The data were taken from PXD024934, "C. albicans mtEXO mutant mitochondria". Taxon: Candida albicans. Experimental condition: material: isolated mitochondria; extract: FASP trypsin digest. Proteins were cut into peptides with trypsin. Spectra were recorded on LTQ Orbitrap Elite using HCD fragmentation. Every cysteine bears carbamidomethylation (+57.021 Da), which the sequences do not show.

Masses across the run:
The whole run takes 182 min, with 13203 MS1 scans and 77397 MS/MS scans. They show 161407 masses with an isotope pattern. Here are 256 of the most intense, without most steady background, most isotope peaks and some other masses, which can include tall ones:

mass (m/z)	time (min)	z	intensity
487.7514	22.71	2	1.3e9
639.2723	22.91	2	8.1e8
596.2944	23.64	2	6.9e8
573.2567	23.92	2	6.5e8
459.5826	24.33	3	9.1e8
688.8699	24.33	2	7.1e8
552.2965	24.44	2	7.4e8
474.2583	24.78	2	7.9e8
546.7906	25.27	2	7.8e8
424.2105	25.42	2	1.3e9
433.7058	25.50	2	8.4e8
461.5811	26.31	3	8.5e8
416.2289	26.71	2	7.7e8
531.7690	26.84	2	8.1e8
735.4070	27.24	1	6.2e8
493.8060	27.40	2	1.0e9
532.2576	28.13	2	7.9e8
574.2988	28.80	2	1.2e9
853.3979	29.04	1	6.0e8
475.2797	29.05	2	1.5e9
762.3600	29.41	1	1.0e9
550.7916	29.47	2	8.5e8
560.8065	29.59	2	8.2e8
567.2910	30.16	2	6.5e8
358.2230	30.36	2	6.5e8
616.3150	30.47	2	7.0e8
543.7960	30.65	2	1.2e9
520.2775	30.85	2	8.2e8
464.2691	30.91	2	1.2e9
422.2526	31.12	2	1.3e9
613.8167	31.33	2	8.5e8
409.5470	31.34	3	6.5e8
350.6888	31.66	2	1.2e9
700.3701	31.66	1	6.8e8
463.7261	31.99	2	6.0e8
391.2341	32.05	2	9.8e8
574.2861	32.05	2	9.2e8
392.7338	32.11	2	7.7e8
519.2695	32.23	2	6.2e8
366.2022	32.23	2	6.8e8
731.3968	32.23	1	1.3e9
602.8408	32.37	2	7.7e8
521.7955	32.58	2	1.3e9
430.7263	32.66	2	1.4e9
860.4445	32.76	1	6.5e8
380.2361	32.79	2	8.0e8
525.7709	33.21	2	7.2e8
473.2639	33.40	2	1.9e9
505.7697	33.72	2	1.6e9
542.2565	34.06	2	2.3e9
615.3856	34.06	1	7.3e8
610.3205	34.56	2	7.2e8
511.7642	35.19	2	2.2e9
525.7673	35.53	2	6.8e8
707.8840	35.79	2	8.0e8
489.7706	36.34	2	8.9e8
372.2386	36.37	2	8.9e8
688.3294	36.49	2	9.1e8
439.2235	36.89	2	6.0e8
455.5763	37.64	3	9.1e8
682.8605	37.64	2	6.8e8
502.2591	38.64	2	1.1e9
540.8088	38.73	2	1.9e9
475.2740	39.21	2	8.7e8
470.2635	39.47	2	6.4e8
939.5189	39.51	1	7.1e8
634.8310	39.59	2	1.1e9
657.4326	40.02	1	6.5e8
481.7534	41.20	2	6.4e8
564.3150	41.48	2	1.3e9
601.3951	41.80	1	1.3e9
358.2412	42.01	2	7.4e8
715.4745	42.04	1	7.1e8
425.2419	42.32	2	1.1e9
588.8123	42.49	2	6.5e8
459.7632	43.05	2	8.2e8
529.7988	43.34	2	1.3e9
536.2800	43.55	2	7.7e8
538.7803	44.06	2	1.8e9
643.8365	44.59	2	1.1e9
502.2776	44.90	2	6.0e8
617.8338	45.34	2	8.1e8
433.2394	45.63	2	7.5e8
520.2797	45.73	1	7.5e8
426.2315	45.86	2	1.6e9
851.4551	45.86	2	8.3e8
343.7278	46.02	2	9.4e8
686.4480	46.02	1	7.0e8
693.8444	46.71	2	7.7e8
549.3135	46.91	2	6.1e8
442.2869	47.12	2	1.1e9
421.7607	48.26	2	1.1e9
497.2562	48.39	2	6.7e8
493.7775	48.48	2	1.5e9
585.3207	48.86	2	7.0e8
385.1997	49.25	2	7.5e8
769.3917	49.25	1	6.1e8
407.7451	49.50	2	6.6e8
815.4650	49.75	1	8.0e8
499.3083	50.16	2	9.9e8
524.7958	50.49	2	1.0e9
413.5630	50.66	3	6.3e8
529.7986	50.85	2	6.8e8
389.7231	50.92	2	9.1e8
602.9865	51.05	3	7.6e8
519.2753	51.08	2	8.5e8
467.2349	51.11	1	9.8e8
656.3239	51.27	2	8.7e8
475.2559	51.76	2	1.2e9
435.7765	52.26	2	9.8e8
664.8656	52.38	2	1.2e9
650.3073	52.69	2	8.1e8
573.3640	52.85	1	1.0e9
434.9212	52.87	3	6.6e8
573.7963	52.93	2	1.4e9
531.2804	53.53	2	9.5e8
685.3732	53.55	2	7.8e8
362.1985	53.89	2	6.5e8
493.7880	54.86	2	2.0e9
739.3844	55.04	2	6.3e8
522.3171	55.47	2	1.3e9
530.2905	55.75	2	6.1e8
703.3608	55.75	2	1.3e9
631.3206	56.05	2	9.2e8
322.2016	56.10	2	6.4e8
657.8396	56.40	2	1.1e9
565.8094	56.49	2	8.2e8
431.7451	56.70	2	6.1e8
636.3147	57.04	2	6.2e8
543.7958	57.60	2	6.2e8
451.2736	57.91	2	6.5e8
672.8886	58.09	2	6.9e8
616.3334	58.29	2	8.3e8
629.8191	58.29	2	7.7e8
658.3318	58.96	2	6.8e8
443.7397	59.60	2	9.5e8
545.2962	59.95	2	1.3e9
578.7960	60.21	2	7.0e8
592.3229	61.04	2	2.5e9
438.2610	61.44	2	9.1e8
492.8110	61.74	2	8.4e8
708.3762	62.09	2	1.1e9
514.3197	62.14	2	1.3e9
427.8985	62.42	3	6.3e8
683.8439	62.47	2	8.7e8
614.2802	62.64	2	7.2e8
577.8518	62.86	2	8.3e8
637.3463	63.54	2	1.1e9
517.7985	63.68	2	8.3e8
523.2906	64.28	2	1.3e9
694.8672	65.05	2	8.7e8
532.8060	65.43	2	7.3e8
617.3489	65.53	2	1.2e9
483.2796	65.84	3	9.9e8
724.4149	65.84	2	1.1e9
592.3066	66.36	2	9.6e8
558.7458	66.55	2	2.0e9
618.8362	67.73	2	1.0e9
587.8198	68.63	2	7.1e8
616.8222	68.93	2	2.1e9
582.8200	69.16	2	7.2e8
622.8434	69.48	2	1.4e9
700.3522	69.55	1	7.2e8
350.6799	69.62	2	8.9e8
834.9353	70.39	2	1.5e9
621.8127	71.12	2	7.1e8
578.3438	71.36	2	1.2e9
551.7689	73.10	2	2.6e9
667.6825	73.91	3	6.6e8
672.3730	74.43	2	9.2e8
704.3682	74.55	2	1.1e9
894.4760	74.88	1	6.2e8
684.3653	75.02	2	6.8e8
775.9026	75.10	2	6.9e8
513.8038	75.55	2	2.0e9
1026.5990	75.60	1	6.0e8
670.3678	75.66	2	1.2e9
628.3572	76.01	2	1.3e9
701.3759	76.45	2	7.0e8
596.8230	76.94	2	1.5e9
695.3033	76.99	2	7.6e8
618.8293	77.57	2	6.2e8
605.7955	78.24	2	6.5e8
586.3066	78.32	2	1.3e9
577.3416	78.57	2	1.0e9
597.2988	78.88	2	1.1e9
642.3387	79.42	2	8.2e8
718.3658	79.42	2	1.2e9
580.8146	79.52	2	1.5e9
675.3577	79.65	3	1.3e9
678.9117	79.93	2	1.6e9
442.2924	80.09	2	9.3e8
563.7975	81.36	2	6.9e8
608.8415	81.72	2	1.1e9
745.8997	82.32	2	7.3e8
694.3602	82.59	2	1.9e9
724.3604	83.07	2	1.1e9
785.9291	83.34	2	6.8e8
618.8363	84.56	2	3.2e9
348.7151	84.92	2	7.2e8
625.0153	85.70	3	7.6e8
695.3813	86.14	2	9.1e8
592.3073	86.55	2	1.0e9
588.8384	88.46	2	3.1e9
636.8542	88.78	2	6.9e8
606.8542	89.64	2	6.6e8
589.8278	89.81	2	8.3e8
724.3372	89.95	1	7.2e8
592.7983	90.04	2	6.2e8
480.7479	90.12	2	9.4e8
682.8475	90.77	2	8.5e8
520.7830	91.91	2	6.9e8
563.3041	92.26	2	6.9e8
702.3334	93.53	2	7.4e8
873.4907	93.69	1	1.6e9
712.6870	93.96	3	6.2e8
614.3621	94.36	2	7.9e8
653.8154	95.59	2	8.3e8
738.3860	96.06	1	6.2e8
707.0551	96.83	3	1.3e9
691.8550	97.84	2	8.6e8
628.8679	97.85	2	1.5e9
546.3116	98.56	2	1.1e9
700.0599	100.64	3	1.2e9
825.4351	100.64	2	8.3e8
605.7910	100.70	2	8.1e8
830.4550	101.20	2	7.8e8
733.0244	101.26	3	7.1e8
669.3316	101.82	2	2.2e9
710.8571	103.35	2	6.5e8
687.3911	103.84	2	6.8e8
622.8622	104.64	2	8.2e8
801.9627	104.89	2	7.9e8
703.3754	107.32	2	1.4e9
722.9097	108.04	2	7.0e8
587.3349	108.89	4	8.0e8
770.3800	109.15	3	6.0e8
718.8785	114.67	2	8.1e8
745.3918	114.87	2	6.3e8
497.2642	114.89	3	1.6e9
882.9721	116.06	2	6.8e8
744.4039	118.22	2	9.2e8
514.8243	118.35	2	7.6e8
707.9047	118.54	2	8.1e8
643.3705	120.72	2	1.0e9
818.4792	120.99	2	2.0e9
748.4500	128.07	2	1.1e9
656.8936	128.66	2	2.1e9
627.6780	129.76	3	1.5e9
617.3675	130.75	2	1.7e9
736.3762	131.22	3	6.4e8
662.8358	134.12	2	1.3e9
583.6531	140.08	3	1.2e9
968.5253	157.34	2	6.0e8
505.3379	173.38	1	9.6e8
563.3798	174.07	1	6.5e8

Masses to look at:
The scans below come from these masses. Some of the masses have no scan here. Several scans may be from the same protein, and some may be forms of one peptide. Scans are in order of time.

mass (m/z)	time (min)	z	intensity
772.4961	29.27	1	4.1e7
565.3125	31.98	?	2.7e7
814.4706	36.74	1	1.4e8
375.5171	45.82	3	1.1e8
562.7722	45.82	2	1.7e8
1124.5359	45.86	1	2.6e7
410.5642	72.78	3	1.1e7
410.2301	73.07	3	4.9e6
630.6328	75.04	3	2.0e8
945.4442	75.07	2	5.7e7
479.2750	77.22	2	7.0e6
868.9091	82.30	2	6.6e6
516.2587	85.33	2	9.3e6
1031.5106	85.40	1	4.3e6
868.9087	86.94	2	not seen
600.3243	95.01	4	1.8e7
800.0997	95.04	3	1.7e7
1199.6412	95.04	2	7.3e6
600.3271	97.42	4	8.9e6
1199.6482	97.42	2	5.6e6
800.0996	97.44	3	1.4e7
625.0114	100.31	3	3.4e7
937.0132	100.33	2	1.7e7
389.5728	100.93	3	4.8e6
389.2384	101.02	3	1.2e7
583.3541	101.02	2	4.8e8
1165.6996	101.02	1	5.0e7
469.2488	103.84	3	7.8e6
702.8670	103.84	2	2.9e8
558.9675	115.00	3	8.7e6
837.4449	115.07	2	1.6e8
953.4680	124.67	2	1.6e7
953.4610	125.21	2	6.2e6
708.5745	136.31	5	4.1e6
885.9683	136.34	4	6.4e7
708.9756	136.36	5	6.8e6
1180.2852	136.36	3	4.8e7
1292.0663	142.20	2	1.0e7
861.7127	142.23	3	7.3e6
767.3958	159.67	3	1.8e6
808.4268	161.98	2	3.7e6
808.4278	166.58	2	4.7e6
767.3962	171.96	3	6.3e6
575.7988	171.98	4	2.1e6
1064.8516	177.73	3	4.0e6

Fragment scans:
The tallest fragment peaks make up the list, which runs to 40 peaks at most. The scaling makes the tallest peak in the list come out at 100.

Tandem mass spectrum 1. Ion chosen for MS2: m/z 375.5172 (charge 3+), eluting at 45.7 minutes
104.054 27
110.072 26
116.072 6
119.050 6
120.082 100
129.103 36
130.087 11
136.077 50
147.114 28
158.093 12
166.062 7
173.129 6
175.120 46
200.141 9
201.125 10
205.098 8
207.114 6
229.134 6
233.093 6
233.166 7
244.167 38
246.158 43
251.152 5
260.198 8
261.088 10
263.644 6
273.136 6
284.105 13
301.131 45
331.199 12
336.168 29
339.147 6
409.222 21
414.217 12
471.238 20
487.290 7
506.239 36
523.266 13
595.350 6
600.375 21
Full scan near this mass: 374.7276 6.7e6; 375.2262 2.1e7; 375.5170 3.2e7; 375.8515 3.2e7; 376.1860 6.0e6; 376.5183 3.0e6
Marked peaks: 175.120 is y1 +R, 246.158 is y2 +A, 409.222 is y3 +Y, 523.266 is y4 +N, 301.131 is b2 +YH, 414.217 is b3 +L, 471.238 is b4 +G, 158.093 is y1-NH3, 229.134 is y2-NH3, 506.239 is y4-NH3, 273.136 is a2, 251.152 is internal-HL, 104.054 is immonium M, 110.072 is immonium H, 136.077 is immonium Y
Putative IDs:
#1 YHLGMNYAR [99%]
Protein: 2-oxoglutarate dehydrogenase, mitochondrial (KGD1, A0A1D8PJ26)

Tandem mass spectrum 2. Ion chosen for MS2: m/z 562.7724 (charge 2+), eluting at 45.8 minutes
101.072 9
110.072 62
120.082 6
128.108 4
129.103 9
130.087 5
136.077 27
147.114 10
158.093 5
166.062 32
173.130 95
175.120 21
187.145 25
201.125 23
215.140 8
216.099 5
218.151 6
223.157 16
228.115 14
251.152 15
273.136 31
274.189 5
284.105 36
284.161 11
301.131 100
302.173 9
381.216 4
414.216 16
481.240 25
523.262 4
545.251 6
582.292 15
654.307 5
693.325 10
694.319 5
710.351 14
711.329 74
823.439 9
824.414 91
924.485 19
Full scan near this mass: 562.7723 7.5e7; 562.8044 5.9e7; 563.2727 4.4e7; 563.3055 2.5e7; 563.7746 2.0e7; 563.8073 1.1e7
The same neutral mass as scan 1, in a different charge state and at about the same time. Recurring here: that scan's b2, b3, y1 and y4.
Marked peaks: 175.120 is y1 +R, 523.262 is y4 +NYA, 654.307 is y5 +M, 711.329 is y6 +G, 824.414 is y7 +L, 481.240 is y8^2 +H, 301.131 is b2 +YH, 414.216 is b3 +L, 158.093 is y1-NH3, 273.136 is a2, 223.157 is internal-HL-CO, 251.152 is internal-HL, 110.072 is immonium H, 136.077 is immonium Y
Putative IDs:
#1 YHLGMNYAR [99%]
Protein: 2-oxoglutarate dehydrogenase, mitochondrial (KGD1, A0A1D8PJ26)

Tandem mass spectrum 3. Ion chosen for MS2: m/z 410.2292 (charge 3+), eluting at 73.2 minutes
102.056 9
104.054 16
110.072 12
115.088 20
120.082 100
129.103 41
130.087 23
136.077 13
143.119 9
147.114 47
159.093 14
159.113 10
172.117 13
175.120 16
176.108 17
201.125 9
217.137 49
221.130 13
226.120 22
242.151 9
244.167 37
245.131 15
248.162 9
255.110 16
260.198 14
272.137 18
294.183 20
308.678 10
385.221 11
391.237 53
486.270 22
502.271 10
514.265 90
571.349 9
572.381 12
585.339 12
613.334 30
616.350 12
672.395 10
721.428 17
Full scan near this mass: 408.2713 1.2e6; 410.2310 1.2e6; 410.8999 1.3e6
Marked peaks: 147.114 is y1 +K, 294.183 is y2 +F, 391.237 is y3 +P, 616.350 is y5 +PQ, 308.678 is y5^2, 272.137 is b2 +DR, 385.221 is b3 +I, 514.265 is b4 +E, 613.334 is b5 +V, 129.103 is y1-H2O, 130.087 is y1-NH3, 502.271 is y4-NH3, 255.110 is b2-NH3, 486.270 is a4, 585.339 is a5, 217.137 is internal-PF-CO, 226.120 is internal-PQ, 245.131 is internal-PF, 102.056 is immonium E, 120.082 is immonium F
Putative IDs:
#1 DRIEVPQPFK [99%]
Protein: 2-oxoglutarate dehydrogenase, mitochondrial (KGD1, A0A1D8PJ26)

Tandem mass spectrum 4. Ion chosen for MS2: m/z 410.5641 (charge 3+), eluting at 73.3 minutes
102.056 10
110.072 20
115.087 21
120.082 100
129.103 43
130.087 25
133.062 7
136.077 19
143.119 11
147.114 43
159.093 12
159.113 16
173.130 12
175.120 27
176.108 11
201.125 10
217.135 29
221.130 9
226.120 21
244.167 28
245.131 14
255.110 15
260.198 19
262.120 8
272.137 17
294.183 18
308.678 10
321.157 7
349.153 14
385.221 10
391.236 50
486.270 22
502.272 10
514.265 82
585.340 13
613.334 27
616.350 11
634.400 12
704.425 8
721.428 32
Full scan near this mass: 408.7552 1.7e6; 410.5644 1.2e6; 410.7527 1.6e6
Marked peaks: 147.114 is y1 +K, 294.183 is y2 +F, 391.236 is y3 +P, 616.350 is y5 +PQ, 308.678 is y5^2, 272.137 is b2 +DR, 385.221 is b3 +I, 514.265 is b4 +E, 613.334 is b5 +V, 129.103 is y1-H2O, 130.087 is y1-NH3, 502.272 is y4-NH3, 255.110 is b2-NH3, 486.270 is a4, 585.340 is a5, 217.135 is internal-PF-CO, 226.120 is internal-PQ, 245.131 is internal-PF, 102.056 is immonium E, 120.082 is immonium F
Putative IDs:
#1 DRIEVPQPFK via the M+1 peak [99%]
Protein: 2-oxoglutarate dehydrogenase, mitochondrial (KGD1, A0A1D8PJ26)

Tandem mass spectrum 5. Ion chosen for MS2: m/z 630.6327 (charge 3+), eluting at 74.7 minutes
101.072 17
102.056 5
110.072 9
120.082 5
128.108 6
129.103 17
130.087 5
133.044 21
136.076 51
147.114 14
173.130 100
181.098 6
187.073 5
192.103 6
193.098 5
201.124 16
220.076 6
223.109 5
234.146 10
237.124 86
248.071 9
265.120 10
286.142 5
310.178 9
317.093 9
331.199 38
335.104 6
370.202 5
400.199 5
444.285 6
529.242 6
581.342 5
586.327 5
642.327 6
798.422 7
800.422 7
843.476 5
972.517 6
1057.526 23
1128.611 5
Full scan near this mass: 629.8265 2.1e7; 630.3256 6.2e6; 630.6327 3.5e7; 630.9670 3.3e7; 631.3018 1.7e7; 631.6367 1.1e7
Marked peaks: 147.114 is y1 +K, 234.146 is y2 +S, 331.199 is y3 +P, 444.285 is y4 +I, 581.342 is y5 +H, 843.476 is y7 +YV, 972.517 is y8 +E, 1128.611 is y10 +GV, 265.120 is b2 +TY, 129.103 is y1-H2O, 130.087 is y1-NH3, 237.124 is a2, 220.076 is internal-CS-CO, 248.071 is internal-CS, 286.142 is internal-GVE, 317.093 is internal-CSS-H2O, 335.104 is internal-CSS, 400.199 is internal-YVH, 529.242 is internal-EYVH, 102.056 is immonium E, 110.072 is immonium H, 133.044 is immonium C(cam), 136.076 is immonium Y
Putative IDs:
#1 TYCSSYGVEYVHIPSK [99%]
Protein: 2-oxoglutarate dehydrogenase, mitochondrial (KGD1, A0A1D8PJ26)

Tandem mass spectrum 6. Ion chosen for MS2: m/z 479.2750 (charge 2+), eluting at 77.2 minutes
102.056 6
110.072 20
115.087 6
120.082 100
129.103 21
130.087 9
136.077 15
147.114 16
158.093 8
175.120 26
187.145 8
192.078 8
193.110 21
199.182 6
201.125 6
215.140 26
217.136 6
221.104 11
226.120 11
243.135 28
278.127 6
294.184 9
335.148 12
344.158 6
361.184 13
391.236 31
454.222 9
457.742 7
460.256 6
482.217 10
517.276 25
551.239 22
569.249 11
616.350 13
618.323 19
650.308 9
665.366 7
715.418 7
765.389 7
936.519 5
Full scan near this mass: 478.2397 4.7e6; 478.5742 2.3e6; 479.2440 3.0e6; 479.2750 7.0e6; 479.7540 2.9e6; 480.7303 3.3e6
Relative to scan 3, this peptide measures about 271.13 Da lighter. The peaks in common include scan 3's y1, y2, y3 and y5. Shifted by that mass: scan 3's b4 to 243.135 (b2 here).
Marked peaks: 147.114 is y1 +K, 294.184 is y2 +F, 391.236 is y3 +P, 616.350 is y5 +PQ, 715.418 is y6 +V, 243.135 is b2 +IE, 129.103 is y1-H2O, 130.087 is y1-NH3, 215.140 is a2, 226.120 is internal-PQ, 102.056 is immonium E, 120.082 is immonium F
Putative IDs:
#1 IEVPQPFK [99%]
Protein: 2-oxoglutarate dehydrogenase, mitochondrial (KGD1, A0A1D8PJ26)

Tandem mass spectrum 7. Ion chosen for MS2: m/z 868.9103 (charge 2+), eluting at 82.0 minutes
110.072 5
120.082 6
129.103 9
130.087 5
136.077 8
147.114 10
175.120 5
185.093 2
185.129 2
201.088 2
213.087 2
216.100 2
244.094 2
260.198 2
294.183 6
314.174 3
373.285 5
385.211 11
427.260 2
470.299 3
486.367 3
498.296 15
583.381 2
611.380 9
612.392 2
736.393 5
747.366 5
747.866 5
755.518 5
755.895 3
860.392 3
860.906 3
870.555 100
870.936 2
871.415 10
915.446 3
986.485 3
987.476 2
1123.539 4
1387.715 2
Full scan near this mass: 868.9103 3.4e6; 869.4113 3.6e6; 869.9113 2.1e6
Marked peaks: 147.114 is y1 +K, 294.183 is y2 +F, 915.446 is y7, 986.485 is y8 +A, 1123.539 is y9 +H, 747.366 is y13^2, 244.094 is b2 +QD, 129.103 is y1-H2O, 130.087 is y1-NH3, 216.100 is a2, 860.392 is p-NH3^2, 110.072 is immonium H, 120.082 is immonium F, 136.077 is immonium Y, 747.866 is y13^2 13C
Putative IDs:
#1 QDPSSVHASWNAYFK [90%]
Protein: 2-oxoglutarate dehydrogenase, mitochondrial (KGD1, A0A1D8PJ26)

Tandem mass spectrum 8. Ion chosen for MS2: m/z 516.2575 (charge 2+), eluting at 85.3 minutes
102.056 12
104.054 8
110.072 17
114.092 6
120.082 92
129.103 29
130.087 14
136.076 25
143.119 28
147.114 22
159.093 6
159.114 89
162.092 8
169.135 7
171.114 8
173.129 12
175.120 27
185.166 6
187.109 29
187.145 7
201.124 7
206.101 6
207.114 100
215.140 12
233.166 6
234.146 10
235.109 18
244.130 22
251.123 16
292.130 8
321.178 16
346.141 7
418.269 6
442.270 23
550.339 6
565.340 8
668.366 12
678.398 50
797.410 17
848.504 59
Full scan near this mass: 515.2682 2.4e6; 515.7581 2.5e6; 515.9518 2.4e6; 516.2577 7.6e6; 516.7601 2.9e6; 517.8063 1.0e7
Marked peaks: 147.114 is y1 +K, 234.146 is y2 +S, 321.178 is y3 +S, 668.366 is y6 +SFL, 797.410 is y7 +E, 235.109 is b2 +SF, 129.103 is y1-H2O, 130.087 is y1-NH3, 346.141 is b3-H2O, 207.114 is a2, 102.056 is immonium E, 120.082 is immonium F
Putative IDs:
#1 SFESFLSSK [99%]
Protein: 2-oxoglutarate dehydrogenase, mitochondrial (KGD1, A0A1D8PJ26)

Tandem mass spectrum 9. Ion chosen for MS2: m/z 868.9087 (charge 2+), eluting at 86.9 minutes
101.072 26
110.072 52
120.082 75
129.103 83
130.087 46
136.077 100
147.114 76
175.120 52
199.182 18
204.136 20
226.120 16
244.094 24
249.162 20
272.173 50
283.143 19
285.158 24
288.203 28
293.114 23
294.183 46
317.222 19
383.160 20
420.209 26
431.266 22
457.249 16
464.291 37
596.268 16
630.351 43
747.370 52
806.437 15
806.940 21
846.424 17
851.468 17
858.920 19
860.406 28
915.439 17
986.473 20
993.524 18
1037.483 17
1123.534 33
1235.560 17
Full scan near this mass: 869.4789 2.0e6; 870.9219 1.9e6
Same precursor as scan 7, but 5 min later. Shared peaks include that scan's b2, y1, y2, y7, y8, y9 and y13^2.
Marked peaks: 147.114 is y1 +K, 294.183 is y2 +F, 457.249 is y3 +Y, 915.439 is y7, 986.473 is y8 +A, 1123.534 is y9 +H, 747.370 is y13^2, 244.094 is b2 +QD, 129.103 is y1-H2O, 130.087 is y1-NH3, 596.268 is b6-H2O, 101.072 is a1, 860.406 is p-NH3^2, 110.072 is immonium H, 120.082 is immonium F, 136.077 is immonium Y
Putative IDs:
#1 QDPSSVHASWNAYFK [99%]
Protein: 2-oxoglutarate dehydrogenase, mitochondrial (KGD1, A0A1D8PJ26)

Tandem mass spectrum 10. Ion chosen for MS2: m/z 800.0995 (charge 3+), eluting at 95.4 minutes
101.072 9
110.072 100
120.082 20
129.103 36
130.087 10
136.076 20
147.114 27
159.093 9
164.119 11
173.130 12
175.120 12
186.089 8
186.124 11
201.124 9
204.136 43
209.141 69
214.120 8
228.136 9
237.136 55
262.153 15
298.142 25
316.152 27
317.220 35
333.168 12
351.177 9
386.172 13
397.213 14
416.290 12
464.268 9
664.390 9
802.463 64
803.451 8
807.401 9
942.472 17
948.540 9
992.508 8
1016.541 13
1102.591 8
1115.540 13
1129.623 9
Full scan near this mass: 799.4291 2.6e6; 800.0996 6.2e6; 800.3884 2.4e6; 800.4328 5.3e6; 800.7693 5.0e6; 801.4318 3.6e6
Marked peaks: 147.114 is y1 +K, 204.136 is y2 +G, 317.220 is y3 +L, 416.290 is y4 +V, 1016.541 is y10, 1129.623 is y11 +L, 237.136 is b2 +HV, 351.177 is b3 +N, 464.268 is b4 +L, 664.390 is b6 +SI, 948.540 is b9 +VAN, 942.472 is b18^2, 129.103 is y1-H2O, 130.087 is y1-NH3, 186.124 is y2-H2O, 333.168 is b3-H2O, 209.141 is a2, 173.130 is internal-LS-CO, 186.089 is internal-AN, 201.124 is internal-LS, 214.120 is internal-VN, 228.136 is internal-NL, 110.072 is immonium H
Putative IDs:
#1 HVNLSIVANPSHLEAEDGVVLGK [99%]
Protein: 2-oxoglutarate dehydrogenase, mitochondrial (KGD1, A0A1D8PJ26)

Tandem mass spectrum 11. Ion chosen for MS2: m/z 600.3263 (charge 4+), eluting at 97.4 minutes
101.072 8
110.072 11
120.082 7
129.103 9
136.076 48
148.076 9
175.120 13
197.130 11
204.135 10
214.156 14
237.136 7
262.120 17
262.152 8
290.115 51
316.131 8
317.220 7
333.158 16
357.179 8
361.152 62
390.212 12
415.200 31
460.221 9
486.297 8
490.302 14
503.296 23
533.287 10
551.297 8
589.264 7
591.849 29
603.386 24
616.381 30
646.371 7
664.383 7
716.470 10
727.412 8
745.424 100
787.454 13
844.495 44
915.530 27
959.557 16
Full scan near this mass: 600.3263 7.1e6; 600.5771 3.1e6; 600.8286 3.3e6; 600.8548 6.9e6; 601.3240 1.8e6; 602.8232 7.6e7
The same neutral mass as scan 10, in a different charge state, but 2 min later. Shared peaks include scan 10's b2, b6, y2 and y3.
Marked peaks: 204.135 is y2 +GK, 317.220 is y3 +L, 237.136 is b2 +HV, 551.297 is b5 +NLS, 664.383 is b6 +I, 129.103 is y1-H2O, 533.287 is b5-H2O, 646.371 is b6-H2O, 110.072 is immonium H
Putative IDs:
#1 HVNLSIVANPSHLEAEDGVVLGK [60%]
#2 other [40%]
Protein: 2-oxoglutarate dehydrogenase, mitochondrial (KGD1, A0A1D8PJ26), if the peptide is right

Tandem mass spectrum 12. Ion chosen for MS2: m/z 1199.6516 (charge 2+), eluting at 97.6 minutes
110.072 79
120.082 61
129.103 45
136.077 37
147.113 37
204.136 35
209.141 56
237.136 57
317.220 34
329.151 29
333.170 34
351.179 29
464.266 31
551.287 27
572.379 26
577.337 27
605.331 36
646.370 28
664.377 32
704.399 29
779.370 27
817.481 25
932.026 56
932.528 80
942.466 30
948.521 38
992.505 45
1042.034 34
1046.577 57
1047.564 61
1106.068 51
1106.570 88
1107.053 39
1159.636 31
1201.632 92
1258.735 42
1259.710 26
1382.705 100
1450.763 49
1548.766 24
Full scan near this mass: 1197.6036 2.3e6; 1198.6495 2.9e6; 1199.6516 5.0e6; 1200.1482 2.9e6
Same neutral mass as scan 10, in a different charge state, but 2 min later. The peaks in common include that scan's b3, b4, b6, b9, b18^2, y1, y2 and y3.
Marked peaks: 147.113 is y1 +K, 204.136 is y2 +G, 317.220 is y3 +L, 572.379 is y6 +GVV, 1450.763 is y14, 237.136 is b2 +HV, 351.179 is b3 +N, 464.266 is b4 +L, 551.287 is b5 +S, 664.377 is b6 +I, 948.521 is b9 +VAN, 942.466 is b18^2, 129.103 is y1-H2O, 333.170 is b3-H2O, 646.370 is b6-H2O, 209.141 is a2, 110.072 is immonium H
Putative IDs:
#1 HVNLSIVANPSHLEAEDGVVLGK [99%]
Protein: 2-oxoglutarate dehydrogenase, mitochondrial (KGD1, A0A1D8PJ26)

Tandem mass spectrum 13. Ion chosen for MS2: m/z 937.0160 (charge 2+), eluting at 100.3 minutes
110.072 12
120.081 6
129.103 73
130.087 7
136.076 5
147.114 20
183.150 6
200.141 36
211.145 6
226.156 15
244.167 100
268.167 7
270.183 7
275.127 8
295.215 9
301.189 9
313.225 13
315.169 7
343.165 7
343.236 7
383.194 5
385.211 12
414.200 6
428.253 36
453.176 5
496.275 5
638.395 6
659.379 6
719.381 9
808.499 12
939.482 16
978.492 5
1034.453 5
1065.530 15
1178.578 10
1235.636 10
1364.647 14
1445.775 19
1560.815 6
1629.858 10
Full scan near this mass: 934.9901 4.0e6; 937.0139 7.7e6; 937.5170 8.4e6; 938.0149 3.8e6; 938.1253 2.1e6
Marked peaks: 147.114 is y1 +K, 244.167 is y2 +P, 343.236 is y3 +V, 659.379 is y6 +NTT, 978.492 is y9 +FGD, 1065.530 is y10 +S, 1235.636 is y12 +GI, 1445.775 is y14 +PL, 200.141 is b2 +AK, 313.225 is b3 +I, 428.253 is b4 +D, 638.395 is b6 +PL, 808.499 is b8 +GI, 1629.858 is b16, 129.103 is y1-H2O, 130.087 is y1-NH3, 226.156 is y2-H2O, 295.215 is b3-H2O, 183.150 is internal-PL-CO, 211.145 is internal-PL, 268.167 is internal-PLG, 383.194 is internal-DPLG, 120.081 is immonium F
Putative IDs:
#1 AKIDPLGISFGDNTTVPK [99%]
Protein: 2-oxoglutarate dehydrogenase, mitochondrial (KGD1, A0A1D8PJ26)

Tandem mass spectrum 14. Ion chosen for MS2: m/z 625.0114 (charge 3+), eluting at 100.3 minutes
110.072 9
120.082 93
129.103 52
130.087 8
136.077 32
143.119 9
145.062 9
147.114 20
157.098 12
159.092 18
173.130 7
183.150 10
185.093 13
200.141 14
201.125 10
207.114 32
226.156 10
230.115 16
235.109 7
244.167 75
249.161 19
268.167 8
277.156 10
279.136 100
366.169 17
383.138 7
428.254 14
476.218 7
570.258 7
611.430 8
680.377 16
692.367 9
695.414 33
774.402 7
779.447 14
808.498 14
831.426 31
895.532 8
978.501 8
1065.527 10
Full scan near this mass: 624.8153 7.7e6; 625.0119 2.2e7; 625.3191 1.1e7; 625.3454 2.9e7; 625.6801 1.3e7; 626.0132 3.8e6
Same neutral mass as scan 13, at another charge and at about the same time. Recurring here: that scan's b2, b4, b8, y1, y2, y9 and y10.
Marked peaks: 147.114 is y1 +K, 244.167 is y2 +P, 774.402 is y7, 831.426 is y8 +G, 978.501 is y9 +F, 1065.527 is y10 +S, 200.141 is b2 +AK, 428.254 is b4 +ID, 695.414 is b7 +PLG, 808.498 is b8 +I, 895.532 is b9 +S, 129.103 is y1-H2O, 130.087 is y1-NH3, 226.156 is y2-H2O, 173.130 is internal-IS-CO, 201.125 is internal-IS, 207.114 is internal-SF-CO, 235.109 is internal-SF, 268.167 is internal-PLG, 120.082 is immonium F
Putative IDs:
#1 AKIDPLGISFGDNTTVPK [99%]
Protein: 2-oxoglutarate dehydrogenase, mitochondrial (KGD1, A0A1D8PJ26)

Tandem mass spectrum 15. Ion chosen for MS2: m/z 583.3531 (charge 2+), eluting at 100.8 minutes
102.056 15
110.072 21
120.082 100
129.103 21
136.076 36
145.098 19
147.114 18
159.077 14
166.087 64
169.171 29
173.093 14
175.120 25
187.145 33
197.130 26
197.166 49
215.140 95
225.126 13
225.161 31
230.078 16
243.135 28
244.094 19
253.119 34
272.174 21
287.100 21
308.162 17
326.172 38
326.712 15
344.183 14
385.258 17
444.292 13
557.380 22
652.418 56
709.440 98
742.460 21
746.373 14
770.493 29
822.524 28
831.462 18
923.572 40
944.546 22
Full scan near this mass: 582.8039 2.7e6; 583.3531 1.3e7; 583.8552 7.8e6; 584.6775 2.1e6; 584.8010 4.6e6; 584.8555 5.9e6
Marked peaks: 175.120 is y1 +R, 272.174 is y2 +P, 385.258 is y3 +L, 652.418 is y6 +PGI, 326.712 is y6^2, 709.440 is y7 +G, 822.524 is y8 +L, 923.572 is y9 +T, 243.135 is b2 +EI, 344.183 is b3 +T, 225.126 is b2-H2O, 326.172 is b3-H2O, 102.056 is a1, 215.140 is a2
Putative IDs:
#1 EITLGPGILPR [99%]
Protein: 2-oxoglutarate dehydrogenase, mitochondrial (KGD1, A0A1D8PJ26)

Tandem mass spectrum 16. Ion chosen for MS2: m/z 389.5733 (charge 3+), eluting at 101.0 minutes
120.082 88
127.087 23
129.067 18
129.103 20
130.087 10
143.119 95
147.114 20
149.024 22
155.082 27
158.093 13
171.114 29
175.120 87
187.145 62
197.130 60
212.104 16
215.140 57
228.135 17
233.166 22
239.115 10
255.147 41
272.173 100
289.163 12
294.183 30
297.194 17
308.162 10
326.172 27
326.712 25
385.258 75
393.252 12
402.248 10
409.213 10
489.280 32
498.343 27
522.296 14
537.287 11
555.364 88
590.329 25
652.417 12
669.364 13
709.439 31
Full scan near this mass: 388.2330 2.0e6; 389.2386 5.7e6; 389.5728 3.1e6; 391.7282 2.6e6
Marked peaks: 175.120 is y1 +R, 272.173 is y2 +P, 385.258 is y3 +L, 498.343 is y4 +I, 555.364 is y5 +G, 652.417 is y6 +P, 326.712 is y6^2, 709.439 is y7 +G, 158.093 is y1-NH3, 255.147 is y2-NH3, 326.172 is b3-H2O, 215.140 is a2, 127.087 is internal-GP-CO, 143.119 is internal-LG-CO, 155.082 is internal-GP, 171.114 is internal-LG, 212.104 is internal-GPG
Putative IDs:
#1 EITLGPGILPR via the M+1 peak [99%]
Protein: 2-oxoglutarate dehydrogenase, mitochondrial (KGD1, A0A1D8PJ26)

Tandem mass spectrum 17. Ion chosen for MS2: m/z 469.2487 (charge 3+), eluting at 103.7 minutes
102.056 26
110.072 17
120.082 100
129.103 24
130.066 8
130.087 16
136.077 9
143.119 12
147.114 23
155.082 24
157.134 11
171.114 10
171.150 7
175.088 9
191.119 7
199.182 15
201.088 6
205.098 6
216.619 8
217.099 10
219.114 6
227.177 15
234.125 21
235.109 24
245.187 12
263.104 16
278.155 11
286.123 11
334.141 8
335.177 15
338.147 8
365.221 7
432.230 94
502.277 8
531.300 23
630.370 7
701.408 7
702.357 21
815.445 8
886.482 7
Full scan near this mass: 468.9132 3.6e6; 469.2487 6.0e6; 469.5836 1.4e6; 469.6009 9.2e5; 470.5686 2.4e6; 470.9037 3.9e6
Marked peaks: 147.114 is y1 +K, 278.155 is y2 +M, 335.177 is y3 +G, 432.230 is y4 +P, 216.619 is y4^2, 531.300 is y5 +V, 630.370 is y6 +V, 701.408 is y7 +A, 205.098 is b2 +FG, 129.103 is y1-H2O, 130.087 is y1-NH3, 143.119 is internal-GL-CO, 155.082 is internal-PG, 171.114 is internal-GL, 201.088 is internal-AE, 286.123 is internal-PGM, 102.056 is immonium E, 120.082 is immonium F
Putative IDs:
#1 FGLEGAEAVVPGMK via the M+1 peak [99%]
Protein: 2-oxoglutarate dehydrogenase, mitochondrial (KGD1, A0A1D8PJ26)

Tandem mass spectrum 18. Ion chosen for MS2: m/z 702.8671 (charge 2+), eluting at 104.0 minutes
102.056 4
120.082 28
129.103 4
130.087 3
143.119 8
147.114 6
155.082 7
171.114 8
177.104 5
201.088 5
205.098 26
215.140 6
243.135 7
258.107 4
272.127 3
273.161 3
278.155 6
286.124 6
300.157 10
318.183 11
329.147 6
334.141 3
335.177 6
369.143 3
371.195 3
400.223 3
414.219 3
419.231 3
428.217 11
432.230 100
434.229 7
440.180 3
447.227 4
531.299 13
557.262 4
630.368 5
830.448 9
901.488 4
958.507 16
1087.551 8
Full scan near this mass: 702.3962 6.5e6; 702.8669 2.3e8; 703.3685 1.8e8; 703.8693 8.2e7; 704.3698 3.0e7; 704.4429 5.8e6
Marked peaks: 147.114 is y1 +K, 278.155 is y2 +M, 335.177 is y3 +G, 432.230 is y4 +P, 531.299 is y5 +V, 630.368 is y6 +V, 830.448 is y8 +EA, 901.488 is y9 +A, 958.507 is y10 +G, 1087.551 is y11 +E, 205.098 is b2 +FG, 318.183 is b3 +L, 447.227 is b4 +E, 129.103 is y1-H2O, 130.087 is y1-NH3, 414.219 is y4-H2O, 177.104 is a2, 419.231 is a4, 143.119 is internal-GL-CO, 155.082 is internal-PG, 171.114 is internal-GL, 201.088 is internal-AE, 215.140 is internal-LE-CO, 243.135 is internal-LE, 272.127 is internal-AEA, 286.124 is internal-PGM, 300.157 is internal-GLE, 329.147 is internal-GAEA, 371.195 is internal-LEGA, 102.056 is immonium E, 120.082 is immonium F
Putative IDs:
#1 FGLEGAEAVVPGMK [99%]
Protein: 2-oxoglutarate dehydrogenase, mitochondrial (KGD1, A0A1D8PJ26)

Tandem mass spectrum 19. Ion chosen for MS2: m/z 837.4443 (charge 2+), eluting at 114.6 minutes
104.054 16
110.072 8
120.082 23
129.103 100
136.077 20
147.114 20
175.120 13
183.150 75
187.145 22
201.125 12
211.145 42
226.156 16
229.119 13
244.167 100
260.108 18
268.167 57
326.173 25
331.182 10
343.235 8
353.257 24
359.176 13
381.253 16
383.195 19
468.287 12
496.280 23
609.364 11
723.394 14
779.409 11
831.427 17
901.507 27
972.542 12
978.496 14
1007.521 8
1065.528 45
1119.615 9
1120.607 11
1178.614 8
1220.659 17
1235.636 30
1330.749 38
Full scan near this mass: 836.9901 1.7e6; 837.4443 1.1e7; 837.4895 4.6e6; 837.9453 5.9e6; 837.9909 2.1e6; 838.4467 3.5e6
Relative to scan 14, the neutral mass is about 199.14 Da lighter. Recurring here: scan 14's y1, y2, y8, y9 and y10. Shifted by that mass: that scan's b4 to 229.119 (b2 here), b7 to 496.280 (b5 here), b8 to 609.364 (b6 here).
Marked peaks: 147.114 is y1 +K, 244.167 is y2 +P, 343.235 is y3 +V, 831.427 is y8, 978.496 is y9 +F, 1065.528 is y10 +S, 1178.614 is y11 +I, 1235.636 is y12 +G, 723.394 is y14^2 +PL, 229.119 is b2 +ID, 326.173 is b3 +P, 496.280 is b5 +LG, 609.364 is b6 +I, 129.103 is y1-H2O, 226.156 is y2-H2O, 201.125 is a2, 468.287 is a5, 268.167 is internal-PLG, 381.253 is internal-PLGI, 383.195 is internal-DPLG, 120.082 is immonium F
Putative IDs:
#1 IDPLGISFGDNTTVPK [99%]
Protein: 2-oxoglutarate dehydrogenase, mitochondrial (KGD1, A0A1D8PJ26)

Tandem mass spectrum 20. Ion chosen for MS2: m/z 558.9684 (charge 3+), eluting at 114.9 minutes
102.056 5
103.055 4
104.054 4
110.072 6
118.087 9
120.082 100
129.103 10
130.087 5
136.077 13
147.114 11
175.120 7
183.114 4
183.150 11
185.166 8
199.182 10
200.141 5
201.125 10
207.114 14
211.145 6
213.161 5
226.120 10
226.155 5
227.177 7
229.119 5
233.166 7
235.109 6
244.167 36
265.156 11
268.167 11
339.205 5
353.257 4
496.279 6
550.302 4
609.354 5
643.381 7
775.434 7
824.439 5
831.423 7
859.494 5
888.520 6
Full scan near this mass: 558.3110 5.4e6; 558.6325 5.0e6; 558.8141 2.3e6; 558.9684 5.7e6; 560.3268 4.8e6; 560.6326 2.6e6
Marked peaks: 147.114 is y1 +K, 244.167 is y2 +P, 831.423 is y8, 229.119 is b2 +ID, 496.279 is b5 +PLG, 129.103 is y1-H2O, 130.087 is y1-NH3, 226.155 is y2-H2O, 201.125 is a2, 183.150 is internal-PL-CO, 207.114 is internal-SF-CO, 211.145 is internal-PL, 235.109 is internal-SF, 268.167 is internal-PLG, 120.082 is immonium F
Putative IDs:
#1 IDPLGISFGDNTTVPK via the M+1 peak [90%]
Protein: 2-oxoglutarate dehydrogenase, mitochondrial (KGD1, A0A1D8PJ26)

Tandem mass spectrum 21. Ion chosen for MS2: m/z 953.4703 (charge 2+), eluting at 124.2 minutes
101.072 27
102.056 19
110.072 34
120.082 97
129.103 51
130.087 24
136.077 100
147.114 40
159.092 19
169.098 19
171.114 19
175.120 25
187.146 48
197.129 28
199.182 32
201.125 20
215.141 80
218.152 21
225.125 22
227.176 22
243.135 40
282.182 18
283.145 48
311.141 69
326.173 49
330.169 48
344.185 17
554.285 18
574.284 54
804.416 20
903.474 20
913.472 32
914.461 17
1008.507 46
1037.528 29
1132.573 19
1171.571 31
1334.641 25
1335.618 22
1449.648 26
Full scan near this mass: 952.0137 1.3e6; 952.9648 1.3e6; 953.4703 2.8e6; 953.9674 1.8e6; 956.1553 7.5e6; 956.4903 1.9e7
Marked peaks: 147.114 is y1 +K, 218.152 is y2 +A, 804.416 is y7, 1008.507 is y9 +GF, 1171.571 is y10 +Y, 1334.641 is y11 +Y, 243.135 is b2 +EL, 344.185 is b3 +T, 129.103 is y1-H2O, 130.087 is y1-NH3, 201.125 is y2-NH3, 225.125 is b2-H2O, 326.173 is b3-H2O, 554.285 is b5-H2O, 102.056 is a1, 215.141 is a2, 330.169 is internal-TLD, 101.072 is immonium Q, 120.082 is immonium F, 136.077 is immonium Y
Putative IDs:
#1 ELTLDYYGFTEQDLAK [90%]
Protein: 2-oxoglutarate dehydrogenase, mitochondrial (KGD1, A0A1D8PJ26)

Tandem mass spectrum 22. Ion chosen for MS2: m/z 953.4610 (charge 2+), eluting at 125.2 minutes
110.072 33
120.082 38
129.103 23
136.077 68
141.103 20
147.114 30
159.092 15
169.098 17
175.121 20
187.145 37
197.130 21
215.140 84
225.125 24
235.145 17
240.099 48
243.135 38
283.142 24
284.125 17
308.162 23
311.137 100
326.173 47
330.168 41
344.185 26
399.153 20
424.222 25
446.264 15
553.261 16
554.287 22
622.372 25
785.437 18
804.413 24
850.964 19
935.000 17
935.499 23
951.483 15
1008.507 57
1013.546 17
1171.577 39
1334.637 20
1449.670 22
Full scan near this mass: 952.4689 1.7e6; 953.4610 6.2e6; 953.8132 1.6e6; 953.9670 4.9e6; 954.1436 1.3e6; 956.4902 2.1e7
Same precursor as scan 21. Shared peaks include that scan's b2, b3, y1, y7, y9, y10 and y11.
Marked peaks: 147.114 is y1 +K, 446.264 is y4 +DLA, 804.413 is y7 +TEQ, 951.483 is y8 +F, 1008.507 is y9 +G, 1171.577 is y10 +Y, 1334.637 is y11 +Y, 1449.670 is y12 +D, 243.135 is b2 +EL, 344.185 is b3 +T, 129.103 is y1-H2O, 225.125 is b2-H2O, 326.173 is b3-H2O, 554.287 is b5-H2O, 215.140 is a2, 330.168 is internal-TLD, 120.082 is immonium F, 136.077 is immonium Y
Putative IDs:
#1 ELTLDYYGFTEQDLAK [99%]
Protein: 2-oxoglutarate dehydrogenase, mitochondrial (KGD1, A0A1D8PJ26)

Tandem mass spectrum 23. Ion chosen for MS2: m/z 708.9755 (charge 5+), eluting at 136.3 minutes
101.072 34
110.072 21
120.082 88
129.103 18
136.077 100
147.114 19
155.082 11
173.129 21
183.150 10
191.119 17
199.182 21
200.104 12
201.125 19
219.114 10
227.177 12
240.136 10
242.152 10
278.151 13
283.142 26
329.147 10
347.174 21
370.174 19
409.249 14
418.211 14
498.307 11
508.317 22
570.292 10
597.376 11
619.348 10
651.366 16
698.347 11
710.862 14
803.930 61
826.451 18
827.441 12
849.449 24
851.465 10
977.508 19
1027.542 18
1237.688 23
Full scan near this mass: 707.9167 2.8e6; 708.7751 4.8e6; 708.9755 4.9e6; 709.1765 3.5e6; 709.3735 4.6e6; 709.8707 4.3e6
Marked peaks: 147.114 is y1 +K, 498.307 is y4 +THL, 597.376 is y5 +V, 1027.542 is y9, 1237.688 is y11 +PI, 619.348 is y11^2, 803.930 is y15^2, 219.114 is b2 +AF, 347.174 is b3 +Q, 418.211 is b4 +A, 826.451 is b8, 129.103 is y1-H2O, 191.119 is a2, 155.082 is internal-PG, 173.129 is internal-TV-CO, 200.104 is internal-QA, 201.125 is internal-TV, 283.142 is internal-PGQ, 370.174 is internal-PGQS, 409.249 is internal-PPTI, 508.317 is internal-PPTIV, 101.072 is immonium Q, 110.072 is immonium H, 120.082 is immonium F, 136.077 is immonium Y
Putative IDs:
#1 AFQAPPTIVPTVSGGAAGFYPGQSPISEDVVTHLK via the M+2 peak [90%]
Protein: 2-oxoglutarate dehydrogenase, mitochondrial (KGD1, A0A1D8PJ26)

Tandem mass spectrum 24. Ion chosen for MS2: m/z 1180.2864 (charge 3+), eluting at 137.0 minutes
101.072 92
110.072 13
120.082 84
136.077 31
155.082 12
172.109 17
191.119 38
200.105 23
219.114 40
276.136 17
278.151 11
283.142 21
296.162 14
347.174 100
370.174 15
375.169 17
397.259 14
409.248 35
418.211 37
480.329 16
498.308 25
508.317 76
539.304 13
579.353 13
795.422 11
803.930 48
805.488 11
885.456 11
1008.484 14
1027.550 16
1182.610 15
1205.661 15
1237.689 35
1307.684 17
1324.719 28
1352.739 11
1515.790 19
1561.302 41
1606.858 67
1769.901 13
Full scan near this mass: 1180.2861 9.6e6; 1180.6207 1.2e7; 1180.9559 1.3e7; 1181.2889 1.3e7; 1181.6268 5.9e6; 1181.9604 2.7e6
Marked peaks: 397.259 is y3 +HLK, 498.308 is y4 +T, 1027.550 is y9, 1237.689 is y11 +PI, 1324.719 is y12 +S, 1606.858 is y15 +PGQ, 803.930 is y15^2, 885.456 is y16^2 +Y, 219.114 is b2 +AF, 347.174 is b3 +Q, 418.211 is b4 +A, 795.422 is y15-NH3^2, 1205.661 is b12-NH3, 191.119 is a2, 155.082 is internal-PG, 172.109 is internal-QA-CO, 200.105 is internal-QA, 276.136 is internal-FQ, 278.151 is internal-PPT-H2O, 283.142 is internal-PGQ, 296.162 is internal-PPT, 370.174 is internal-PGQS, 409.248 is internal-PPTI, 508.317 is internal-PPTIV, 101.072 is immonium Q, 110.072 is immonium H, 120.082 is immonium F, 136.077 is immonium Y
Putative IDs:
#1 AFQAPPTIVPTVSGGAAGFYPGQSPISEDVVTHLK [90%]
Protein: 2-oxoglutarate dehydrogenase, mitochondrial (KGD1, A0A1D8PJ26)

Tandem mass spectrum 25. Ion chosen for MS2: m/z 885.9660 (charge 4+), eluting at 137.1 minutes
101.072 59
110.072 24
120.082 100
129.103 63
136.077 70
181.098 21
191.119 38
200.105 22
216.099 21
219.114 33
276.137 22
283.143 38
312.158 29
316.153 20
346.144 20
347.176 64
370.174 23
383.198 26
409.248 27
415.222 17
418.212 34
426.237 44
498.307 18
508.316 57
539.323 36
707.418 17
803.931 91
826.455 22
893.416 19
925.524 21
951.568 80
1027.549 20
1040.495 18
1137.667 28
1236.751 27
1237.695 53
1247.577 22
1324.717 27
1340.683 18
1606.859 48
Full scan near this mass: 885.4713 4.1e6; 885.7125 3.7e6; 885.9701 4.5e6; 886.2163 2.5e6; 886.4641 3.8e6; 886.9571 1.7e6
Marked peaks: 498.307 is y4, 1027.549 is y9, 1237.695 is y11 +PI, 1324.717 is y12 +S, 1606.859 is y15 +PGQ, 803.931 is y15^2, 219.114 is b2 +AF, 347.176 is b3 +Q, 418.212 is b4 +A, 826.455 is b8, 925.524 is b9 +V, 129.103 is y1-H2O, 191.119 is a2, 200.105 is internal-QA, 216.099 is internal-QS, 276.137 is internal-FQ, 283.143 is internal-PGQ, 370.174 is internal-PGQS, 409.248 is internal-PPTI, 415.222 is internal-DVVT, 426.237 is internal-QSPI, 508.316 is internal-PPTIV, 101.072 is immonium Q, 110.072 is immonium H, 120.082 is immonium F, 136.077 is immonium Y
Putative IDs:
#1 AFQAPPTIVPTVSGGAAGFYPGQSPISEDVVTHLK via the M+2 peak [90%]
Protein: 2-oxoglutarate dehydrogenase, mitochondrial (KGD1, A0A1D8PJ26)

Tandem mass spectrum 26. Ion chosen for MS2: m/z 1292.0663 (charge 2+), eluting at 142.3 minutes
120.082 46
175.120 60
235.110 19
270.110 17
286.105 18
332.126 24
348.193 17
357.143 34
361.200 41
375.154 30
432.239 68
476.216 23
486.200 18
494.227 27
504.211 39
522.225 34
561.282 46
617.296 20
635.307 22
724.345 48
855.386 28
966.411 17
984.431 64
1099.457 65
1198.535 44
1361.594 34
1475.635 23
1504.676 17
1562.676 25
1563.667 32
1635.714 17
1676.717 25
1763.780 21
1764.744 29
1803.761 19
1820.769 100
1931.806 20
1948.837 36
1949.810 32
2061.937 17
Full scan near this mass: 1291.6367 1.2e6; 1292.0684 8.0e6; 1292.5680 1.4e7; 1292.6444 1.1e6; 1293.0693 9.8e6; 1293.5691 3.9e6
Marked peaks: 175.120 is y1 +R, 361.200 is y2 +W, 432.239 is y3 +A, 561.282 is y4 +E, 724.345 is y5 +Y, 855.386 is y6 +M, 984.431 is y7 +E, 1099.457 is y8 +D, 1198.535 is y9 +V, 1361.594 is y10 +Y, 1475.635 is y11 +N, 1562.676 is y12 +S, 1676.717 is y13 +N, 1820.769 is y15 +GS, 1948.837 is y16 +Q, 2061.937 is y17 +L, 375.154 is b4, 522.225 is b5 +F, 635.307 is b6 +L, 966.411 is y7-H2O, 1803.761 is y15-NH3, 1931.806 is y16-NH3, 270.110 is b3-H2O, 357.143 is b4-H2O, 504.211 is b5-H2O, 617.296 is b6-H2O, 494.227 is a5, 235.110 is internal-SF, 348.193 is internal-SFL, 120.082 is immonium F, 1563.667 is y12 13C
Putative IDs:
#1 ATDSFLQGSNSNYVDEMYEAWR [99%]
Protein: 2-oxoglutarate dehydrogenase, mitochondrial (KGD1, A0A1D8PJ26)

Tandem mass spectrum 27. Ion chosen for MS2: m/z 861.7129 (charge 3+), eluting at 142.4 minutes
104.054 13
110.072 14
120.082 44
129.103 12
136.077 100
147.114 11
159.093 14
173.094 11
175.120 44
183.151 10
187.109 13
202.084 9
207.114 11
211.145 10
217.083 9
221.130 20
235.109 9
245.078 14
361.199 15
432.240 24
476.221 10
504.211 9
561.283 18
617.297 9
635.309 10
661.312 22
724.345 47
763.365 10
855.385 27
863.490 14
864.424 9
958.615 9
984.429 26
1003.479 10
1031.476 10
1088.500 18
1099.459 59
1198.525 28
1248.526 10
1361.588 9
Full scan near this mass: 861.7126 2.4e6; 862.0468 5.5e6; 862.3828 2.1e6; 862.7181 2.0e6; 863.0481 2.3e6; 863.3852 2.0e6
The same neutral mass as scan 26, in a different charge state and at about the same time. Recurring here: scan 26's y3, y4, y5, y6, y7, y8, y9 and y10.
Marked peaks: 175.120 is y1 +R, 361.199 is y2 +W, 432.240 is y3 +A, 561.283 is y4 +E, 724.345 is y5 +Y, 855.385 is y6 +M, 984.429 is y7 +E, 1099.459 is y8 +D, 1198.525 is y9 +V, 1361.588 is y10 +Y, 173.094 is b2 +AT, 635.309 is b6, 763.365 is b7 +Q, 504.211 is b5-H2O, 617.297 is b6-H2O, 202.084 is internal-SN, 207.114 is internal-SF-CO, 217.083 is internal-TD, 235.109 is internal-SF, 245.078 is internal-DE, 104.054 is immonium M, 120.082 is immonium F, 136.077 is immonium Y, 159.093 is immonium W
Putative IDs:
#1 ATDSFLQGSNSNYVDEMYEAWR [99%]
Protein: 2-oxoglutarate dehydrogenase, mitochondrial (KGD1, A0A1D8PJ26)

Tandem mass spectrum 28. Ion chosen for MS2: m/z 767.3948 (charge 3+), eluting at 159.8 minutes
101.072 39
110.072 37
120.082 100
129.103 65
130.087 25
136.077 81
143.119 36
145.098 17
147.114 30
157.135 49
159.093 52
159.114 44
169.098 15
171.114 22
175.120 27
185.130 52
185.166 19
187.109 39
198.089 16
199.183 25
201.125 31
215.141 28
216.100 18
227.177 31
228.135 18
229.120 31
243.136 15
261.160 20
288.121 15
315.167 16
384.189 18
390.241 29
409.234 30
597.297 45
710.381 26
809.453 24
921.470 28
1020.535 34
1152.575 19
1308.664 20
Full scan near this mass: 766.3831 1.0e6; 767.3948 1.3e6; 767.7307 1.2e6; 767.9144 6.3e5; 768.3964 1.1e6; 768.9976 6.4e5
Marked peaks: 175.120 is y1 +R, 409.234 is y3 +PH, 597.297 is y5 +GM, 710.381 is y6 +I, 809.453 is y7 +V, 185.130 is b2 +AL, 157.135 is a2, 110.072 is immonium H, 136.077 is immonium Y
Putative IDs:
#1 ALIDTSVEYGVEDVVIGMPHR [90%]
Protein: 2-oxoglutarate dehydrogenase, mitochondrial (KGD1, A0A1D8PJ26)

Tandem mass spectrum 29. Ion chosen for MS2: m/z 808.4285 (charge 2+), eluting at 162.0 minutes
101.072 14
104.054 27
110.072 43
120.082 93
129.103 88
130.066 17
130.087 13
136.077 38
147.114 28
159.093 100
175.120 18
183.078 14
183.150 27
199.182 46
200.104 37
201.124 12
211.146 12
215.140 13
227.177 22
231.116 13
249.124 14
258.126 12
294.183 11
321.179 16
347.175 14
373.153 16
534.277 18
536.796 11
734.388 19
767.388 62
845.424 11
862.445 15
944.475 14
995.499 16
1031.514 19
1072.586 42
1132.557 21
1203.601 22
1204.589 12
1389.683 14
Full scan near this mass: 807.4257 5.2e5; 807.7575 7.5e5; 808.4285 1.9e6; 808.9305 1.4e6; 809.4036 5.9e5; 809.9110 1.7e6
Marked peaks: 147.114 is y1 +K, 321.179 is y3 +SS, 944.475 is y8, 1031.514 is y9 +S, 1132.557 is y10 +T, 1203.601 is y11 +A, 1389.683 is y12 +W, 227.177 is b2 +LI, 129.103 is y1-H2O, 130.087 is y1-NH3, 199.182 is a2, 120.082 is immonium F, 159.093 is immonium W
Putative IDs:
#1 LIWATSFESFLSSK [99%]
Protein: 2-oxoglutarate dehydrogenase, mitochondrial (KGD1, A0A1D8PJ26)

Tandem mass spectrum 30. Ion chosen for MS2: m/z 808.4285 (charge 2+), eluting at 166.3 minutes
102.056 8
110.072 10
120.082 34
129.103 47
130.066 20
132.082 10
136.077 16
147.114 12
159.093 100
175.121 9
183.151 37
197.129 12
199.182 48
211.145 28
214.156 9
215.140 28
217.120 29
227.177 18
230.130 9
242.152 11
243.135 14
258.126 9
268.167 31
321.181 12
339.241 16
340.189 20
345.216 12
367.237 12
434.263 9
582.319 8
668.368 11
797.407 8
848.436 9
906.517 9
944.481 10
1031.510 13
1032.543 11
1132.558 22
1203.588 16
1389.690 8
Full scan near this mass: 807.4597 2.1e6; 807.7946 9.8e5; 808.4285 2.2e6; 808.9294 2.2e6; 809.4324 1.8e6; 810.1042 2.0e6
The same precursor as scan 29, but 4 min later. The peaks in common include that scan's b2, y1, y3, y8, y9, y10, y11 and y12.
Marked peaks: 147.114 is y1 +K, 321.181 is y3 +SS, 434.263 is y4 +L, 668.368 is y6 +SF, 797.407 is y7 +E, 944.481 is y8 +F, 1031.510 is y9 +S, 1132.558 is y10 +T, 1203.588 is y11 +A, 1389.690 is y12 +W, 227.177 is b2 +LI, 129.103 is y1-H2O, 217.120 is y2-NH3, 199.182 is a2, 230.130 is internal-WA-CO, 258.126 is internal-WA, 102.056 is immonium E, 120.082 is immonium F, 159.093 is immonium W
Putative IDs:
#1 LIWATSFESFLSSK [99%]
Protein: 2-oxoglutarate dehydrogenase, mitochondrial (KGD1, A0A1D8PJ26)

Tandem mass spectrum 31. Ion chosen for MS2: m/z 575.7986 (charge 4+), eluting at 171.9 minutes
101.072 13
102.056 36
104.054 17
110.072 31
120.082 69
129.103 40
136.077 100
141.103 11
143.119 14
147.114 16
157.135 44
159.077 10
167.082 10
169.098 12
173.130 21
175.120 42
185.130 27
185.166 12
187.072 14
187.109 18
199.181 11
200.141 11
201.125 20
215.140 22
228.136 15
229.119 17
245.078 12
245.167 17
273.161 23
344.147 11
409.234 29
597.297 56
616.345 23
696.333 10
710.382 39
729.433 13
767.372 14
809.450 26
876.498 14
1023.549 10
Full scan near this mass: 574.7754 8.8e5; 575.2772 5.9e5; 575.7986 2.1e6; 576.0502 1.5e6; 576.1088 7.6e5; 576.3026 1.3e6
Same neutral mass as scan 28, in a different charge state, but 12 min later. The peaks in common include scan 28's b2, y1, y3, y5, y6 and y7.
Marked peaks: 175.120 is y1 +R, 409.234 is y3 +PH, 597.297 is y5 +GM, 710.382 is y6 +I, 809.450 is y7 +V, 1023.549 is y9 +DV, 185.130 is b2 +AL, 157.135 is a2, 169.098 is internal-SV-H2O, 187.109 is internal-SV, 201.125 is internal-ID-CO, 229.119 is internal-ID, 245.078 is internal-ED, 344.147 is internal-VED, 102.056 is immonium E, 104.054 is immonium M, 110.072 is immonium H, 136.077 is immonium Y
Putative IDs:
#1 ALIDTSVEYGVEDVVIGMPHR [90%]
Protein: 2-oxoglutarate dehydrogenase, mitochondrial (KGD1, A0A1D8PJ26)

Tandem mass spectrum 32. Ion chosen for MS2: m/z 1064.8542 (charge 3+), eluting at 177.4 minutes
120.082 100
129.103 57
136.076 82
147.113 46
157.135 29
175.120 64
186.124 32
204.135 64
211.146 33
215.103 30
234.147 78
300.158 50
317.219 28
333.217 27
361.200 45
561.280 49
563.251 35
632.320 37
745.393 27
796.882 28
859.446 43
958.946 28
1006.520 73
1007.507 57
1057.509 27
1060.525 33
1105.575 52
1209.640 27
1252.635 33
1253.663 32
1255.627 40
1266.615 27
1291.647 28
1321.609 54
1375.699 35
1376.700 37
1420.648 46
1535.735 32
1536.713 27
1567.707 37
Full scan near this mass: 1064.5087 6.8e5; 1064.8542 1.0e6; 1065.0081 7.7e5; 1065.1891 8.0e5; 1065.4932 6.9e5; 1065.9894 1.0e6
Marked peaks: 175.120 is y1 +R, 361.200 is y2 +W, 561.280 is y4 +AE, 632.320 is y5 +A, 745.393 is y6 +L, 859.446 is y7 +N, 1006.520 is y8 +F, 1105.575 is y9 +V, 1252.635 is y10 +F, 300.158 is b3 +AID, 1567.707 is y13-NH3, 157.135 is a2, 120.082 is immonium F
Putative IDs:
#1 AIDAPIFHVNADDVEACTFVFNLAAEWR via the M+1 peak [85%]
#2 other [15%]
Protein: 2-oxoglutarate dehydrogenase, mitochondrial (KGD1, A0A1D8PJ26)

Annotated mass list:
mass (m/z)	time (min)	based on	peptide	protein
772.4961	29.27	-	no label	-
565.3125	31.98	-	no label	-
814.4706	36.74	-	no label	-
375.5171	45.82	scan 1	YHLGMNYAR	KGD1
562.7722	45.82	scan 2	YHLGMNYAR	KGD1
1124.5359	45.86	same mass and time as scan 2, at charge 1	YHLGMNYAR	KGD1
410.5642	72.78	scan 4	DRIEVPQPFK via the M+1 peak	KGD1
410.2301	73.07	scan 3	DRIEVPQPFK	KGD1
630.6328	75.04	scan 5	TYCSSYGVEYVHIPSK	KGD1
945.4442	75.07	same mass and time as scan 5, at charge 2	TYCSSYGVEYVHIPSK	KGD1
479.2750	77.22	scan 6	IEVPQPFK	KGD1
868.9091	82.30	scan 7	QDPSSVHASWNAYFK	KGD1
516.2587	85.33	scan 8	SFESFLSSK	KGD1
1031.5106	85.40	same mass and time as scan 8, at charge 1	SFESFLSSK	KGD1
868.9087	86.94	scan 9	QDPSSVHASWNAYFK	KGD1
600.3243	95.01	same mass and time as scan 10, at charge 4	HVNLSIVANPSHLEAEDGVVLGK	KGD1
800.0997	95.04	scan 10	HVNLSIVANPSHLEAEDGVVLGK	KGD1
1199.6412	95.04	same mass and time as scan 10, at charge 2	HVNLSIVANPSHLEAEDGVVLGK	KGD1
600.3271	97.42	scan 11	HVNLSIVANPSHLEAEDGVVLGK (uncertain)	KGD1, if the peptide is right
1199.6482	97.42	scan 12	HVNLSIVANPSHLEAEDGVVLGK	KGD1
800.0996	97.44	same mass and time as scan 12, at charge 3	HVNLSIVANPSHLEAEDGVVLGK	KGD1
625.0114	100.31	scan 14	AKIDPLGISFGDNTTVPK	KGD1
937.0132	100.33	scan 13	AKIDPLGISFGDNTTVPK	KGD1
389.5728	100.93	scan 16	EITLGPGILPR via the M+1 peak	KGD1
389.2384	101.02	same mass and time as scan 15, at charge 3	EITLGPGILPR	KGD1
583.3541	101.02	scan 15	EITLGPGILPR	KGD1
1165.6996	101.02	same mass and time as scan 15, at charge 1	EITLGPGILPR	KGD1
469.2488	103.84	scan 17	FGLEGAEAVVPGMK via the M+1 peak	KGD1
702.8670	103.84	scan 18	FGLEGAEAVVPGMK	KGD1
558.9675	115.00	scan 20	IDPLGISFGDNTTVPK via the M+1 peak	KGD1
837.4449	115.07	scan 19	IDPLGISFGDNTTVPK	KGD1
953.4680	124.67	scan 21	ELTLDYYGFTEQDLAK	KGD1
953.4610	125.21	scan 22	ELTLDYYGFTEQDLAK	KGD1
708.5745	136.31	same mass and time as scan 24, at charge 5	AFQAPPTIVPTVSGGAAGFYPGQSPISEDVVTHLK	KGD1
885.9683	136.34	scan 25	AFQAPPTIVPTVSGGAAGFYPGQSPISEDVVTHLK via the M+2 peak	KGD1
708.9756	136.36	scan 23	AFQAPPTIVPTVSGGAAGFYPGQSPISEDVVTHLK via the M+2 peak	KGD1
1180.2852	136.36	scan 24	AFQAPPTIVPTVSGGAAGFYPGQSPISEDVVTHLK	KGD1
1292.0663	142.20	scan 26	ATDSFLQGSNSNYVDEMYEAWR	KGD1
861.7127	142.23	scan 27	ATDSFLQGSNSNYVDEMYEAWR	KGD1
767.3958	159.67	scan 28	ALIDTSVEYGVEDVVIGMPHR	KGD1
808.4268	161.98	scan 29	LIWATSFESFLSSK	KGD1
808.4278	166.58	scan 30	LIWATSFESFLSSK	KGD1
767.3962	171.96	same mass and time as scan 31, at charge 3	ALIDTSVEYGVEDVVIGMPHR	KGD1
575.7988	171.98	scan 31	ALIDTSVEYGVEDVVIGMPHR	KGD1
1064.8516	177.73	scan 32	AIDAPIFHVNADDVEACTFVFNLAAEWR via the M+1 peak	KGD1

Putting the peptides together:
- Scans 1, 2, 3, 4, 5, 6, 7, 8, 9, 10, 12, 13, 14, 15, 16, 17, 18, 19, 20, 21, 22, 23, 24, 25, 26, 27, 28, 29, 30, 31 and 32: 17 peptides of 2-oxoglutarate dehydrogenase, mitochondrial (KGD1, A0A1D8PJ26). These scans cover residues 33-69, 81-115, 131-175, 196-211, 219-228, 241-254, 261-295, 331-339, 346-368 and 449-476 of its 996 residues. Scan 11 may belong here too.